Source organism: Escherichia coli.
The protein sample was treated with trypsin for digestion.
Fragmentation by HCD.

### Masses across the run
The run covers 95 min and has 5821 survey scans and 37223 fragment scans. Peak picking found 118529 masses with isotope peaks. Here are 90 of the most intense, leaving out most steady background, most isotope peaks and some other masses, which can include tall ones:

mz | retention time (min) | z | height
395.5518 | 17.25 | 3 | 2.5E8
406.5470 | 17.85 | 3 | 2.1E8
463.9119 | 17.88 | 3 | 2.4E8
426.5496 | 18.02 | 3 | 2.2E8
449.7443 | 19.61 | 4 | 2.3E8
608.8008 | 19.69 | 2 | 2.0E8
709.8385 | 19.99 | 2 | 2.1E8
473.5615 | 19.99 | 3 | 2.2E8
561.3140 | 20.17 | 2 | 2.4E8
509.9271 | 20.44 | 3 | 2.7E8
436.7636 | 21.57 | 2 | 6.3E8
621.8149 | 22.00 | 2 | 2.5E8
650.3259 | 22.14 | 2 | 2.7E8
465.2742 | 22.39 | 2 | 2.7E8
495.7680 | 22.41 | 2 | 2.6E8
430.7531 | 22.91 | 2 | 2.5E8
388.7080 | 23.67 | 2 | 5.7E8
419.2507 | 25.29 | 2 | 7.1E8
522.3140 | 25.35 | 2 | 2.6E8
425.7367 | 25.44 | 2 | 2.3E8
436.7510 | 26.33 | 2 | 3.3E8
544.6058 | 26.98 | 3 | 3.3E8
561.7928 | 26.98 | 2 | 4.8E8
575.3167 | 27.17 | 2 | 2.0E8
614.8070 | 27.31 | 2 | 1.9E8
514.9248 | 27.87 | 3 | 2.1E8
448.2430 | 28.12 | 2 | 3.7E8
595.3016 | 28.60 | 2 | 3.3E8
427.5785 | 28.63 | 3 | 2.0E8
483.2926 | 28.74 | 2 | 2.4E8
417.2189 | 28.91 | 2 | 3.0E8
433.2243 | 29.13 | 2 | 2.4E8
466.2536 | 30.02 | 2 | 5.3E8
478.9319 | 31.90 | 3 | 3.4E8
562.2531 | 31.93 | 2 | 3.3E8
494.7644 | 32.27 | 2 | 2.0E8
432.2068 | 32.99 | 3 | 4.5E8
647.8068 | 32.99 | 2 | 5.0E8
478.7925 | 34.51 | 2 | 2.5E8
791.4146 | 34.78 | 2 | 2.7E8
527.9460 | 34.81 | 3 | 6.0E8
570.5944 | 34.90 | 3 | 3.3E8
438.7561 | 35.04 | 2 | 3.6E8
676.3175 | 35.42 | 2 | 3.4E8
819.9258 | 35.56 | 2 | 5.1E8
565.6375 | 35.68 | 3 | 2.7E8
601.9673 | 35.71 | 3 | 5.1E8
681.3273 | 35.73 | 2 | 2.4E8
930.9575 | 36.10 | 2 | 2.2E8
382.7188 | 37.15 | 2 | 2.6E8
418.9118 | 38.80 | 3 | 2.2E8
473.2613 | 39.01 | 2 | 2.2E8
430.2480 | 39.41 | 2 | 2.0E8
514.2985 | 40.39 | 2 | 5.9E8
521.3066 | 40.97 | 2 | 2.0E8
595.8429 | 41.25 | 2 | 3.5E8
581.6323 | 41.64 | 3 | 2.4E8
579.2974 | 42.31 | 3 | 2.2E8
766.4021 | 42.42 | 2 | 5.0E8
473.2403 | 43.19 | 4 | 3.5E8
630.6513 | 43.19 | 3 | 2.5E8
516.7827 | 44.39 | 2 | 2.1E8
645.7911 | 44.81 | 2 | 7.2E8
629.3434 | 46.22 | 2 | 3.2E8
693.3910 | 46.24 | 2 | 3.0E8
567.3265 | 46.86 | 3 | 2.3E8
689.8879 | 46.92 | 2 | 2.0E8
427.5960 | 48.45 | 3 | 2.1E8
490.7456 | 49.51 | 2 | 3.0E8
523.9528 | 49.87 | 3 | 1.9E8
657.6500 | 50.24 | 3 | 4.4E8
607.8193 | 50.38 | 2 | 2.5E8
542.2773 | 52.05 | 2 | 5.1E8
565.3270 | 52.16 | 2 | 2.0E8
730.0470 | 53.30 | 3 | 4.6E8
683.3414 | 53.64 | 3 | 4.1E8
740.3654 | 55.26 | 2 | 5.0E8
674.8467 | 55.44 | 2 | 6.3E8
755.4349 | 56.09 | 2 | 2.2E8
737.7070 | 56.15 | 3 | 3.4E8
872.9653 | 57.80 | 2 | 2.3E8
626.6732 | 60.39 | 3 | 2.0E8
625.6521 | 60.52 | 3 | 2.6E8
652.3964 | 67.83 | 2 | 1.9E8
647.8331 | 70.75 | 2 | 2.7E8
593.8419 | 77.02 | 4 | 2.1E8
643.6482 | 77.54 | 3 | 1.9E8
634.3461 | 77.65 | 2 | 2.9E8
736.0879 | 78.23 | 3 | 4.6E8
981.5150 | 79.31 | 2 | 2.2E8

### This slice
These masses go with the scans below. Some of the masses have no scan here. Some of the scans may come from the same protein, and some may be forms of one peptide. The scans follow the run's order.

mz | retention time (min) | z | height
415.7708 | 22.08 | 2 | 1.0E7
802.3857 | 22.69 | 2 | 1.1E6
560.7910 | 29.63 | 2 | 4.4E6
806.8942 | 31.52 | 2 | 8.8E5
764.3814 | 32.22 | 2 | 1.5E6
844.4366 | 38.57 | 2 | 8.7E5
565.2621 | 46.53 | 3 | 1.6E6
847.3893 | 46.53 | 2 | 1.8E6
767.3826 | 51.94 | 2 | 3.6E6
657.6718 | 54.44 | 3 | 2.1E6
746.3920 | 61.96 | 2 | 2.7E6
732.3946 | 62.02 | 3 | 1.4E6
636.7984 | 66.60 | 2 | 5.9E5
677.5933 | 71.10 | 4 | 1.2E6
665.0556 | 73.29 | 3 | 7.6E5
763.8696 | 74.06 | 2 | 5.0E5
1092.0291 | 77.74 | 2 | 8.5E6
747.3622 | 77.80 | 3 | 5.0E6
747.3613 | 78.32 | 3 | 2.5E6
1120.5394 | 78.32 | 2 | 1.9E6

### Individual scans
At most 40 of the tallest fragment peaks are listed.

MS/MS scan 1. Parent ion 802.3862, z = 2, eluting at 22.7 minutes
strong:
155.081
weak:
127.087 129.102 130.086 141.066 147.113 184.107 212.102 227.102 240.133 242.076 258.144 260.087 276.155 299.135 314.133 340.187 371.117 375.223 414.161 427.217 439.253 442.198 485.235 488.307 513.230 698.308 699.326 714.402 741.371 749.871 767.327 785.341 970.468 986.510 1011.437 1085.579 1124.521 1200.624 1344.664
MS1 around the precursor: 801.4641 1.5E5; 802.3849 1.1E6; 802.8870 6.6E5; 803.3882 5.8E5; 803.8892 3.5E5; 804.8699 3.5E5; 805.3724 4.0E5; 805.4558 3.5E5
Best candidate: unknown

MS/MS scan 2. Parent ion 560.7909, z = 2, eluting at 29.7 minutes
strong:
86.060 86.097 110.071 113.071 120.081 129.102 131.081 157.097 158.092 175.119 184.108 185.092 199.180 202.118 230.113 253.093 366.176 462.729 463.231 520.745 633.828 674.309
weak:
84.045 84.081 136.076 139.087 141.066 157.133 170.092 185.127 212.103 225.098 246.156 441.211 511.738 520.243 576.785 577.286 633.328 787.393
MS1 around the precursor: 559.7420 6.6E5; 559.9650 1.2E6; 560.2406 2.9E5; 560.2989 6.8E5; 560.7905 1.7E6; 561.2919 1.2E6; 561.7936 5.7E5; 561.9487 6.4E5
Best candidate: QSAFLQAEAR
Probability: 0.60
From: Protein QmcA (qmcA, P0AA55), if the peptide is right
Annotated peaks:
175.119: y1 +R
246.156: y2 +A
158.092: y1-NH3
84.045: imm(E-H2O)
86.097: imm(L/I)
120.081: imm(F)

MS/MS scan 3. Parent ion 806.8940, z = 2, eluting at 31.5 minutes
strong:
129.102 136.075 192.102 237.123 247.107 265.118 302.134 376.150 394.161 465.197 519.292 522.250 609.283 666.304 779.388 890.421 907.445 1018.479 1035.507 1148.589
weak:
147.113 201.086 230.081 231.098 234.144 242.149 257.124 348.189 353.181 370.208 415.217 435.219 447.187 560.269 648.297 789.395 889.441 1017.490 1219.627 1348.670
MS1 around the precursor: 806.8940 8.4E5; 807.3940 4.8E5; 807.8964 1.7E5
Best candidate: YTEALQQIGSSSNSK
Probability: 0.99
From: Protein QmcA (qmcA, P0AA55)
Annotated peaks:
147.113: y1 +K
234.144: y2 +S
348.189: y3 +N
435.219: y4 +S
522.250: y5 +S
609.283: y6 +S
666.304: y7 +G
779.388: y8 +I
907.445: y9 +Q
1035.507: y10 +Q
1148.589: y11 +L
1219.627: y12 +A
1348.670: y13 +E
265.118: b2 +YT
394.161: b3 +E
465.197: b4 +A
129.102: y1-H2O
648.297: y7-H2O
889.441: y9-H2O
890.421: y9-NH3
1017.490: y10-H2O
1018.479: y10-NH3
247.107: b2-H2O
376.150: b3-H2O
447.187: b4-H2O
560.269: b5-H2O
237.123: a2
201.086: internal-EA
231.098: internal-TE
242.149: internal-LQ
257.124: internal-QQ
302.134: internal-TEA
370.208: internal-LQQ
415.217: internal-TEAL
136.075: imm(Y)

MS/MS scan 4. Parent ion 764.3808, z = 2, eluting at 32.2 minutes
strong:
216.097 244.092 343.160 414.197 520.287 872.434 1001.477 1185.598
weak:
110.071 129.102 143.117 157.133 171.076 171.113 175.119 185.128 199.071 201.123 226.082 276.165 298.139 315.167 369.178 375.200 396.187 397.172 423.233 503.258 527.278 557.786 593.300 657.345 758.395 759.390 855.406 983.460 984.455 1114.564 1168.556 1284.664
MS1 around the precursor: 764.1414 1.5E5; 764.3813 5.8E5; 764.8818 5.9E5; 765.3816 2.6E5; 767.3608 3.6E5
Best candidate: [+57.0215]-GEVALENTHPFTR
Probability: 0.70
From: Putative glutamine amidotransferase YafJ (yafJ, Q47147), if the peptide is right
Annotated peaks:
175.119: y1 +R
276.165: y2 +T
423.233: y3 +F
520.287: y4 +P
657.345: y5 +H
758.395: y6 +T
872.434: y7 +N
1001.477: y8 +E
1114.564: y9 +L
557.786: y9(2+)
1185.598: y10 +A
593.300: y10(2+)
1284.664: y11 +V
244.092: b2 +[+57.0215]-GE
343.160: b3 +V
414.197: b4 +A
527.278: b5 +L
503.258: y4-NH3
855.406: y7-NH3
983.460: y8-H2O
984.455: y8-NH3
226.082: b2-H2O
396.187: b4-H2O
216.097: a2
315.167: a3
143.117: internal-VA-CO
157.133: internal-AL-CO
171.113: internal-VA
185.128: internal-AL
110.071: imm(H)

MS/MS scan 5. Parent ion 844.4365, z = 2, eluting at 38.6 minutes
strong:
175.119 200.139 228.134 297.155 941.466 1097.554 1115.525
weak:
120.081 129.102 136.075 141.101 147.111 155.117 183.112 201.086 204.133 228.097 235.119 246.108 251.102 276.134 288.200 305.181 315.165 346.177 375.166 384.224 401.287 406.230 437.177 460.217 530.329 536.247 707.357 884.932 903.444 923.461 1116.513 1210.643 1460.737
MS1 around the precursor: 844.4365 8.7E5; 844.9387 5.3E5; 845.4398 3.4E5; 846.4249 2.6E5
Best candidate: NISYLGVPHSDVTTGK
Probability: 0.99
From: HTH-type transcriptional regulator TreR (treR, P36673)
Annotated peaks:
147.111: y1 +K
204.133: y2 +G
305.181: y3 +T
406.230: y4 +T
707.357: y7 +SDV
941.466: y9 +PH
1097.554: y11 +GV
1210.643: y12 +L
1460.737: y14 +SY
228.134: b2 +NI
315.165: b3 +S
129.102: y1-H2O
923.461: y9-H2O
297.155: b3-H2O
460.217: b4-H2O
200.139: a2
235.119: internal-PH
251.102: internal-SY
437.177: internal-PHSD
536.247: internal-PHSDV
136.075: imm(Y)

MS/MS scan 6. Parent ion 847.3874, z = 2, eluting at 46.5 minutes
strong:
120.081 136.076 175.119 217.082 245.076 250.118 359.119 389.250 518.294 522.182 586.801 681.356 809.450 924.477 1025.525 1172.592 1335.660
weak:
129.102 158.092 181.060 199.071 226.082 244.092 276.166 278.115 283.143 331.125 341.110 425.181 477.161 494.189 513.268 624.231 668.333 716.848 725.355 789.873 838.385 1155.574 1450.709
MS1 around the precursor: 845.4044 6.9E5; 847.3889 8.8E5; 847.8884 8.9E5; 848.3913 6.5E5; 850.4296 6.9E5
Best candidate: DENYFTDKYELTR
Probability: 0.99
From: Tellurite methyltransferase (tehB, P25397)
Annotated peaks:
175.119: y1 +R
276.166: y2 +T
389.250: y3 +L
518.294: y4 +E
681.356: y5 +Y
809.450: y6 +K
924.477: y7 +D
1025.525: y8 +T
513.268: y8(2+)
1172.592: y9 +F
586.801: y9(2+)
1335.660: y10 +Y
668.333: y10(2+)
725.355: y11(2+) +N
789.873: y12(2+) +E
245.076: b2 +DE
359.119: b3 +N
522.182: b4 +Y
158.092: y1-NH3
1155.574: y9-NH3
341.110: b3-H2O
217.082: a2
331.125: a3
494.189: a4
838.385: p-H2O(2+)
226.082: internal-EN-H2O
244.092: internal-EN
250.118: internal-NY-CO
278.115: internal-NY
425.181: internal-NYF
120.081: imm(F)
136.076: imm(Y)

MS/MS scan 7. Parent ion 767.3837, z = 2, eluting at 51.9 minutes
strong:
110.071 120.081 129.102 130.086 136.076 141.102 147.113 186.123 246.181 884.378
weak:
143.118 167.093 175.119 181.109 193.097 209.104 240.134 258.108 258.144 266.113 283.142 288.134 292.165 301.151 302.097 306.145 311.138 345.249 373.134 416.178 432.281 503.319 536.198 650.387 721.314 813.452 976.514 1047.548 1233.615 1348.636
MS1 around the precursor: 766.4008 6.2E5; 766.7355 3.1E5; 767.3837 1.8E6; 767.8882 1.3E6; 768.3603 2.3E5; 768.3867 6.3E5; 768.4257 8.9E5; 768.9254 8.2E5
Best candidate: [+57.0215]-KDDAAYYFASVVK
Probability: 0.80
Next best: K[+57.0215]DDAAYYFASVVK (0.10)
From: Cell division coordinator CpoB (cpoB, P45955)
Annotated peaks under the best match:
147.113: y1 +K
246.181: y2 +V
345.249: y3 +V
432.281: y4 +S
503.319: y5 +A
650.387: y6 +F
813.452: y7 +Y
976.514: y8 +Y
1047.548: y9 +A
1233.615: y11 +DA
1348.636: y12 +D
186.123: b1 +[+57.0215]-K
301.151: b2 +D
416.178: b3 +D
721.314: b6 +AAY
884.378: b7 +Y
129.102: y1-H2O
130.086: y1-NH3
283.142: b2-H2O
240.134: internal-ASV-H2O
258.108: internal-DAA
258.144: internal-ASV
302.097: internal-DDA
306.145: internal-AAY
311.138: internal-YF
373.134: internal-DDAA
120.081: imm(F)
136.076: imm(Y)

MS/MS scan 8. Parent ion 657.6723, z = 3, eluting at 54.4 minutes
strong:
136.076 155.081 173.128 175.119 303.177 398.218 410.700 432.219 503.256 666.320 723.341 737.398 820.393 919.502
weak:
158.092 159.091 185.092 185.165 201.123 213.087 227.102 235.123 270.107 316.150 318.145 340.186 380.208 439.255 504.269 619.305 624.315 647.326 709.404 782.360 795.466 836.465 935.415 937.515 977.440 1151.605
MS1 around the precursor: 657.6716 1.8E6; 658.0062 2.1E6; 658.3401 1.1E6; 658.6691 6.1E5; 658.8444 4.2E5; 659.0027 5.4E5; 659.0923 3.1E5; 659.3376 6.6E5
Best candidate: FLHPEIVTVDPGYAEAGR
Probability: 0.99
From: HTH-type transcriptional regulator TreR (treR, P36673)
Annotated peaks:
175.119: y1 +R
303.177: y3 +AG
432.219: y4 +E
503.256: y5 +A
666.320: y6 +Y
723.341: y7 +G
820.393: y8 +P
410.700: y8(2+)
935.415: y9 +D
398.218: b3 +FLH
624.315: b5 +PE
737.398: b6 +I
836.465: b7 +V
937.515: b8 +T
1151.605: b10 +VD
158.092: y1-NH3
380.208: b3-H2O
919.502: b8-H2O
709.404: a6
155.081: internal-PG
173.128: internal-VT-CO
185.092: internal-DP-CO
201.123: internal-VT
213.087: internal-DP
227.102: internal-PE
270.107: internal-DPG
316.150: internal-TVD
318.145: internal-PGY
340.186: internal-PEI
439.255: internal-PEIV
136.076: imm(Y)

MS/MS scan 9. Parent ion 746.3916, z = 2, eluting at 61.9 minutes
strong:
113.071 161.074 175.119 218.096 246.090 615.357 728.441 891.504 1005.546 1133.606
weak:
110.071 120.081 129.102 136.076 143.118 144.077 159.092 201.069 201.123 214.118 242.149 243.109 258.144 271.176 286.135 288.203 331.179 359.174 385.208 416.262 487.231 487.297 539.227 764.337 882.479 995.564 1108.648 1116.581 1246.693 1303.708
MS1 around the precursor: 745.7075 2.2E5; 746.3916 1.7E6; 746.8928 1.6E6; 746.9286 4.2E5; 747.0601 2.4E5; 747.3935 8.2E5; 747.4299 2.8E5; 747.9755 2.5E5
Best candidate: [+57.0215]-MGLQNYLQAQIR
Probability: 0.85
From: Bacterioferritin (bfr, P0ABD3)
Annotated peaks:
175.119: y1 +R
288.203: y2 +I
416.262: y3 +Q
487.297: y4 +A
615.357: y5 +Q
728.441: y6 +L
891.504: y7 +Y
1005.546: y8 +N
1133.606: y9 +Q
1246.693: y10 +L
1303.708: y11 +G
246.090: b2 +[+57.0215]-MG
359.174: b3 +L
487.231: b4 +Q
764.337: b6 +NY
271.176: y2-NH3
1116.581: y9-NH3
161.074: a1
218.096: a2
331.179: a3
242.149: internal-LQ
243.109: internal-QN
136.076: imm(Y)

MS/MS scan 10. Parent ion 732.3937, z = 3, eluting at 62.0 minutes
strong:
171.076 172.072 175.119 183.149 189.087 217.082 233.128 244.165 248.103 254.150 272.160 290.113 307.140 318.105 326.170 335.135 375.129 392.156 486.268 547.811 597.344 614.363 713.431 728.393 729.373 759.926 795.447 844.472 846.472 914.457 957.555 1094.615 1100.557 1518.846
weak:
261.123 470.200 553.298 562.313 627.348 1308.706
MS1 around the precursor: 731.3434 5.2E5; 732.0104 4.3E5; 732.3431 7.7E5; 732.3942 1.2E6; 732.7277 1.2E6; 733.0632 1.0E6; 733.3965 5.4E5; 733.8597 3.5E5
Best candidate: [+57.0215]-NYGITAPIDVHLMVKPVDR
Probability: 0.90
From: Ribulose-phosphate 3-epimerase (rpe, P0AG09)
Annotated peaks:
175.119: y1 +R
486.268: y4 +PVD
614.363: y5 +K
713.431: y6 +V
844.472: y7 +M
957.555: y8 +L
1094.615: y9 +H
547.811: y9(2+)
597.344: y10(2+) +V
1308.706: y11 +D
1518.846: y13 +PI
759.926: y13(2+)
795.447: y14(2+) +A
172.072: b1 +[+57.0215]-N
335.135: b2 +Y
392.156: b3 +G
318.105: b2-NH3
375.129: b3-NH3
307.140: a2
254.150: internal-GIT-H2O
272.160: internal-GIT
326.170: internal-PID

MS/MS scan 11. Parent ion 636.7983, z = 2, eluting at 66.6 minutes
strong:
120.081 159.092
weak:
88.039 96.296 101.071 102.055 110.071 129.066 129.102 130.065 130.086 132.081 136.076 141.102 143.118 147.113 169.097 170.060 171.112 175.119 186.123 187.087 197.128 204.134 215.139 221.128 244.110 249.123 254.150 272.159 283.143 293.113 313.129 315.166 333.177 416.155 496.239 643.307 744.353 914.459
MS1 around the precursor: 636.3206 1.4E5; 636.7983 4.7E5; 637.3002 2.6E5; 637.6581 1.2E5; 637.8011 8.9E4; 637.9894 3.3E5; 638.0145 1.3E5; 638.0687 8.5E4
Best candidate: DGWGITFYEGK
Probability: 0.99
From: Putative glutamine amidotransferase YafJ (yafJ, Q47147)
Annotated peaks:
147.113: y1 +K
204.134: y2 +G
333.177: y3 +E
496.239: y4 +Y
643.307: y5 +F
744.353: y6 +T
914.459: y8 +GI
416.155: b4
129.102: y1-H2O
130.086: y1-NH3
186.123: y2-H2O
315.166: y3-H2O
88.039: a1
143.118: internal-GI-CO
171.112: internal-GI
197.128: internal-IT-H2O
215.139: internal-IT
221.128: internal-TF-CO
244.110: internal-GW
249.123: internal-TF
254.150: internal-GIT-H2O
272.159: internal-GIT
293.113: internal-YE
102.055: imm(E)
120.081: imm(F)
136.076: imm(Y)
159.092: imm(W)

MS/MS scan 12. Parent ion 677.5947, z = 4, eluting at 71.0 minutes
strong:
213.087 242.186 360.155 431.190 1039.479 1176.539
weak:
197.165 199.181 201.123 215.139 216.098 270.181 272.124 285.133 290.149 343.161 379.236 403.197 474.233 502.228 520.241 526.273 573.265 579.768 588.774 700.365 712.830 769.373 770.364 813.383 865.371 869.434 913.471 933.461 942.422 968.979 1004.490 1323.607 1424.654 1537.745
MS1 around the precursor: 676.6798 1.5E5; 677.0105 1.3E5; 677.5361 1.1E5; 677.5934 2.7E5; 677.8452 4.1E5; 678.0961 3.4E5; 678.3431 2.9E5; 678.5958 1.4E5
Best candidate: [+57.0215]-IVPDFAAAGASIITFHPEASEHVDR
Probability: 0.65
From: Ribulose-phosphate 3-epimerase (rpe, P0AG09), if the peptide is right
Annotated peaks:
290.149: y2 +DR
526.273: y4 +HV
813.383: y7 +ASE
942.422: y8 +E
1039.479: y9 +P
520.241: y9(2+)
1176.539: y10 +H
588.774: y10(2+)
1323.607: y11 +F
1424.654: y12 +T
712.830: y12(2+)
1537.745: y13 +I
769.373: y13(2+)
869.434: y15(2+) +SI
933.461: y17(2+) +GA
968.979: y18(2+) +A
1004.490: y19(2+) +A
270.181: b2 +[+57.0215]-IV
700.365: b6
579.768: y10-H2O(2+)
242.186: a2
201.123: internal-SI
213.087: internal-PD
215.139: internal-IT
216.098: internal-GAS
285.133: internal-FH
360.155: internal-PDF
431.190: internal-PDFA
502.228: internal-PDFAA
573.265: internal-PDFAAA

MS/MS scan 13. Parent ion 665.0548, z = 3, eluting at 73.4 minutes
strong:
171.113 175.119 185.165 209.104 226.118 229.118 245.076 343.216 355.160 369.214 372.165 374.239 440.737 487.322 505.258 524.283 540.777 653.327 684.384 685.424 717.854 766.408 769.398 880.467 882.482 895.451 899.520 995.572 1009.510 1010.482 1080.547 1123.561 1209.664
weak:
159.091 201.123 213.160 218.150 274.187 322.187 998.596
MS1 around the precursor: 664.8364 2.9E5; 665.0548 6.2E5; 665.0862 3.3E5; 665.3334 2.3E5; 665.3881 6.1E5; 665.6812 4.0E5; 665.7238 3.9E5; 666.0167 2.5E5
Best candidate: LGVASHFGLLVDVPTIGVAK
Probability: 0.99
From: Endonuclease V (nfi, P68741)
Annotated peaks:
218.150: y2 +AK
374.239: y4 +GV
487.322: y5 +I
685.424: y7 +PT
343.216: y7(2+)
899.520: y9 +DV
998.596: y10 +V
171.113: b2 +LG
769.398: b8
882.482: b9 +L
995.572: b10 +L
1209.664: b12 +VD
201.123: y2-NH3
369.214: internal-PTIG
372.165: internal-SHF

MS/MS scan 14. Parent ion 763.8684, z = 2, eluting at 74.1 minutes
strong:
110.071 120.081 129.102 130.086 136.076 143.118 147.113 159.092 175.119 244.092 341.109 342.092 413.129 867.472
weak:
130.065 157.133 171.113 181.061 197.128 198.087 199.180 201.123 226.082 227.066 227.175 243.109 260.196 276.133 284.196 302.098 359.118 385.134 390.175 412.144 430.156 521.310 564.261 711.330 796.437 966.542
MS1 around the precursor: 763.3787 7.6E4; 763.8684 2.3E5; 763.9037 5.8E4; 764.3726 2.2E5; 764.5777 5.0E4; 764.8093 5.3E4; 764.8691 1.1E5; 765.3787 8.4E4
Best candidate: QDDAMVAFQNFIK
Probability: 0.99
From: Cell division coordinator CpoB (cpoB, P45955)
Annotated peaks:
147.113: y1 +K
260.196: y2 +I
521.310: y4 +NF
796.437: y6 +FQ
867.472: y7 +A
966.542: y8 +V
244.092: b2 +QD
359.118: b3 +D
430.156: b4 +A
129.102: y1-H2O
130.086: y1-NH3
226.082: b2-H2O
227.066: b2-NH3
341.109: b3-H2O
342.092: b3-NH3
412.144: b4-H2O
413.129: b4-NH3
143.118: internal-VA-CO
171.113: internal-VA
243.109: internal-QN
276.133: internal-FQ
302.098: internal-DDA
390.175: internal-FQN
120.081: imm(F)

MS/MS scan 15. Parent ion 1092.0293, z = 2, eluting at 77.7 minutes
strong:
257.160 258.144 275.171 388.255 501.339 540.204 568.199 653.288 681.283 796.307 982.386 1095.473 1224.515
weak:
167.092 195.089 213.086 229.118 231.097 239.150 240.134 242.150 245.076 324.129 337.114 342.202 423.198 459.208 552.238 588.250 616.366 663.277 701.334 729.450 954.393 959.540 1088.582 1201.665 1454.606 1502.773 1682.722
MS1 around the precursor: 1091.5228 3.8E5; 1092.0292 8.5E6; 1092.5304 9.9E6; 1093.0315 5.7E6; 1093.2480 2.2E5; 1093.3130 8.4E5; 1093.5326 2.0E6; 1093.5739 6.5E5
Best candidate: DEEGHIDWLETELDLIQK
Probability: 0.99
From: Bacterioferritin (bfr, P0ABD3)
Annotated peaks:
275.171: y2 +QK
388.255: y3 +I
501.339: y4 +L
616.366: y5 +D
729.450: y6 +L
959.540: y8 +TE
1088.582: y9 +E
1201.665: y10 +L
1502.773: y12 +DW
245.076: b2 +DE
568.199: b5 +EGH
681.283: b6 +I
796.307: b7 +D
982.386: b8 +W
1095.473: b9 +L
1224.515: b10 +E
1454.606: b12 +TE
1682.722: b14 +LD
257.160: y2-H2O
258.144: y2-NH3
540.204: a5
653.288: a6
954.393: a8
167.092: internal-GH-CO
195.089: internal-GH
213.086: internal-ET-H2O
229.118: internal-ID
231.097: internal-ET
242.150: internal-IQ
324.129: internal-EGH
342.202: internal-LDL
423.198: internal-GHID
459.208: internal-TELD

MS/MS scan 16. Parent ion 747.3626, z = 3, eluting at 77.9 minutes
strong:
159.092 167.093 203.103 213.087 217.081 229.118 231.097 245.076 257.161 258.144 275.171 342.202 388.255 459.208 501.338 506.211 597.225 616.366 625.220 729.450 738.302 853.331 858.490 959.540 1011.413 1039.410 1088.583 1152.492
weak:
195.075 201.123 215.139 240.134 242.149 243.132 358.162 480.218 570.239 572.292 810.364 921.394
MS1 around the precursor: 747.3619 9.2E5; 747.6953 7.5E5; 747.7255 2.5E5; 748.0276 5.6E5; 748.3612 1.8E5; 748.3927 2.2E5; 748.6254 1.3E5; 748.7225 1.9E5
Compared with scan 15, the neutral mass is about 57.02 Da heavier. Shared peaks include scan 15's b2, y2, y3, y4, y5, y6, y8 and y9. Moved by the same mass: that scan's b5 to 625.220, b6 to 738.302, b7 to 853.331, b8 to 1039.410, b9 to 1152.492.
Best candidate: DEEGH[+57.0215]IDWLETELDLIQK
Probability: 0.65
Next best: DEE[+57.0215]GHIDWLETELDLIQK (0.05)
From: Bacterioferritin (bfr, P0ABD3), if the peptide is right
Annotated peaks under the best match:
275.171: y2 +QK
388.255: y3 +I
501.338: y4 +L
616.366: y5 +D
729.450: y6 +L
858.490: y7 +E
959.540: y8 +T
1088.583: y9 +E
245.076: b2 +DE
625.220: b5 +EGH[+57.0215]
738.302: b6 +I
853.331: b7 +D
1039.410: b8 +W
1152.492: b9 +L
257.161: y2-H2O
258.144: y2-NH3
217.081: a2
597.225: a5
1011.413: a8
201.123: internal-ID-CO
203.103: internal-ET-CO
213.087: internal-ET-H2O
215.139: internal-LE-CO
229.118: internal-ID
231.097: internal-ET
242.149: internal-IQ
243.132: internal-LE
342.202: internal-LDL
358.162: internal-ELD
459.208: internal-TELD
480.218: internal-GH[+57.0215]ID
159.092: imm(W)

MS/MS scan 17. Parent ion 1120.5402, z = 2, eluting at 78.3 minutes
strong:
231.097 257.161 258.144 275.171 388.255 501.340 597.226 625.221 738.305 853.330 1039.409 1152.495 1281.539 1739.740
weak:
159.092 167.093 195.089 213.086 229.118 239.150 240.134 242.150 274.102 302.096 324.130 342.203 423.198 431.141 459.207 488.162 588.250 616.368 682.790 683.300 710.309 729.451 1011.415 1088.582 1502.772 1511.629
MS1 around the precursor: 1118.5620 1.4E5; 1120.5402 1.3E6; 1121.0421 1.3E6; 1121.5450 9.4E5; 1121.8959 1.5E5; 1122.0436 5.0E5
Against scan 15, this peptide measures about 57.02 Da heavier. The peaks in common include scan 15's y2, y3, y4, y5, y6, y9 and y12. Shifted by that mass: scan 15's b2 to 302.096, b5 to 625.221, b6 to 738.305, b7 to 853.330, b8 to 1039.409.
Best candidate: [+57.0215]-DEEGHIDWLETELDLIQK
Probability: 0.65
From: Bacterioferritin (bfr, P0ABD3), if the peptide is right
Annotated peaks:
275.171: y2 +QK
388.255: y3 +I
501.340: y4 +L
616.368: y5 +D
729.451: y6 +L
1088.582: y9 +ETE
1502.772: y12 +DWL
302.096: b2 +[+57.0215]-DE
431.141: b3 +E
488.162: b4 +G
625.221: b5 +H
738.305: b6 +I
853.330: b7 +D
1039.409: b8 +W
1152.495: b9 +L
1281.539: b10 +E
1511.629: b12 +TE
1739.740: b14 +LD
257.161: y2-H2O
258.144: y2-NH3
682.790: b11-H2O(2+)
274.102: a2
597.226: a5
710.309: a6
1011.415: a8
167.093: internal-GH-CO
195.089: internal-GH
213.086: internal-ET-H2O
229.118: internal-ID
231.097: internal-ET
242.150: internal-IQ
324.130: internal-EGH
342.203: internal-LDL
423.198: internal-GHID
459.207: internal-TELD
159.092: imm(W)

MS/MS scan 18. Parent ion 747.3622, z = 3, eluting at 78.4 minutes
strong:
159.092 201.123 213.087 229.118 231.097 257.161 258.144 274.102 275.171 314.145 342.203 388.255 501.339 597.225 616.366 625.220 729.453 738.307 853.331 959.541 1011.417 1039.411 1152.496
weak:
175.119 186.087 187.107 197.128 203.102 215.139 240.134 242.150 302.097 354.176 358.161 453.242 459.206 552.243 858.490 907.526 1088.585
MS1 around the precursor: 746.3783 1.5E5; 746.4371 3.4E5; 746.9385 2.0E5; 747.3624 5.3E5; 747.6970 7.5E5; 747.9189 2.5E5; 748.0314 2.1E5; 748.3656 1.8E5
Relative to scan 15, this peptide measures about 57.02 Da heavier. The peaks in common include that scan's y2, y3, y4, y5, y6, y8 and y9. Shifted by that mass: that scan's b2 to 302.097, b5 to 625.220, b6 to 738.307, b7 to 853.331, b8 to 1039.411.
Best candidate: [+57.0215]-DEEGHIDWLETELDLIQK
Probability: 0.70
From: Bacterioferritin (bfr, P0ABD3), if the peptide is right
Annotated peaks:
275.171: y2 +QK
388.255: y3 +I
501.339: y4 +L
616.366: y5 +D
729.453: y6 +L
858.490: y7 +E
959.541: y8 +T
1088.585: y9 +E
302.097: b2 +[+57.0215]-DE
625.220: b5 +EGH
738.307: b6 +I
853.331: b7 +D
1039.411: b8 +W
1152.496: b9 +L
257.161: y2-H2O
258.144: y2-NH3
274.102: a2
597.225: a5
1011.417: a8
201.123: internal-ID-CO
203.102: internal-ET-CO
213.087: internal-ET-H2O
229.118: internal-ID
231.097: internal-ET
242.150: internal-IQ
342.203: internal-LDL
358.161: internal-ELD
459.206: internal-TELD
159.092: imm(W)

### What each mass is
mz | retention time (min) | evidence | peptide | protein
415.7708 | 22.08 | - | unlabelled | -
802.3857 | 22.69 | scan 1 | unlabelled | -
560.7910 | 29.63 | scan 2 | QSAFLQAEAR (uncertain) | qmcA, if the peptide is right
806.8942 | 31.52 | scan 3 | YTEALQQIGSSSNSK | qmcA
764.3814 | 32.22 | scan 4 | [+57.0215]-GEVALENTHPFTR (uncertain) | yafJ, if the peptide is right
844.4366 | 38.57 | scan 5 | NISYLGVPHSDVTTGK | treR
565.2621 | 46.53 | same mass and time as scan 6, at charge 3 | DENYFTDKYELTR | tehB
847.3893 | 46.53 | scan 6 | DENYFTDKYELTR | tehB
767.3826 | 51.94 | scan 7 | [+57.0215]-KDDAAYYFASVVK (site uncertain) | cpoB
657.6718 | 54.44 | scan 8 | FLHPEIVTVDPGYAEAGR | treR
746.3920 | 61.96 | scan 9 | [+57.0215]-MGLQNYLQAQIR | bfr
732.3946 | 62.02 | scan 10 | [+57.0215]-NYGITAPIDVHLMVKPVDR | rpe
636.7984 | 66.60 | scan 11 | DGWGITFYEGK | yafJ
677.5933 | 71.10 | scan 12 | [+57.0215]-IVPDFAAAGASIITFHPEASEHVDR (uncertain) | rpe, if the peptide is right
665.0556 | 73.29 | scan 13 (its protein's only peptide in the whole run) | LGVASHFGLLVDVPTIGVAK | nfi (rests on one peptide)
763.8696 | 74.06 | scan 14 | QDDAMVAFQNFIK | cpoB
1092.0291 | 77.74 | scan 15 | DEEGHIDWLETELDLIQK | bfr
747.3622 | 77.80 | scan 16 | DEEGH[+57.0215]IDWLETELDLIQK (uncertain) | bfr, if the peptide is right
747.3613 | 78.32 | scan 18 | [+57.0215]-DEEGHIDWLETELDLIQK (uncertain) | bfr, if the peptide is right
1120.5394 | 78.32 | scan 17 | [+57.0215]-DEEGHIDWLETELDLIQK (uncertain) | bfr, if the peptide is right

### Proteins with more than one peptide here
- Scans 5 and 8: 2 peptides of HTH-type transcriptional regulator TreR (treR, P36673). These scans cover residues 177-192 and 272-289 of its 315 residues.
- Scans 7 and 14: 2 peptides of Cell division coordinator CpoB (cpoB, P45955). These scans cover residues 159-171 and 196-208 of its 263 residues.
- Scans 9 and 15: 2 peptides of Bacterioferritin (bfr, P0ABD3). These scans cover residues 126-155 of its 158 residues. Scans 16, 17 and 18 may belong here too.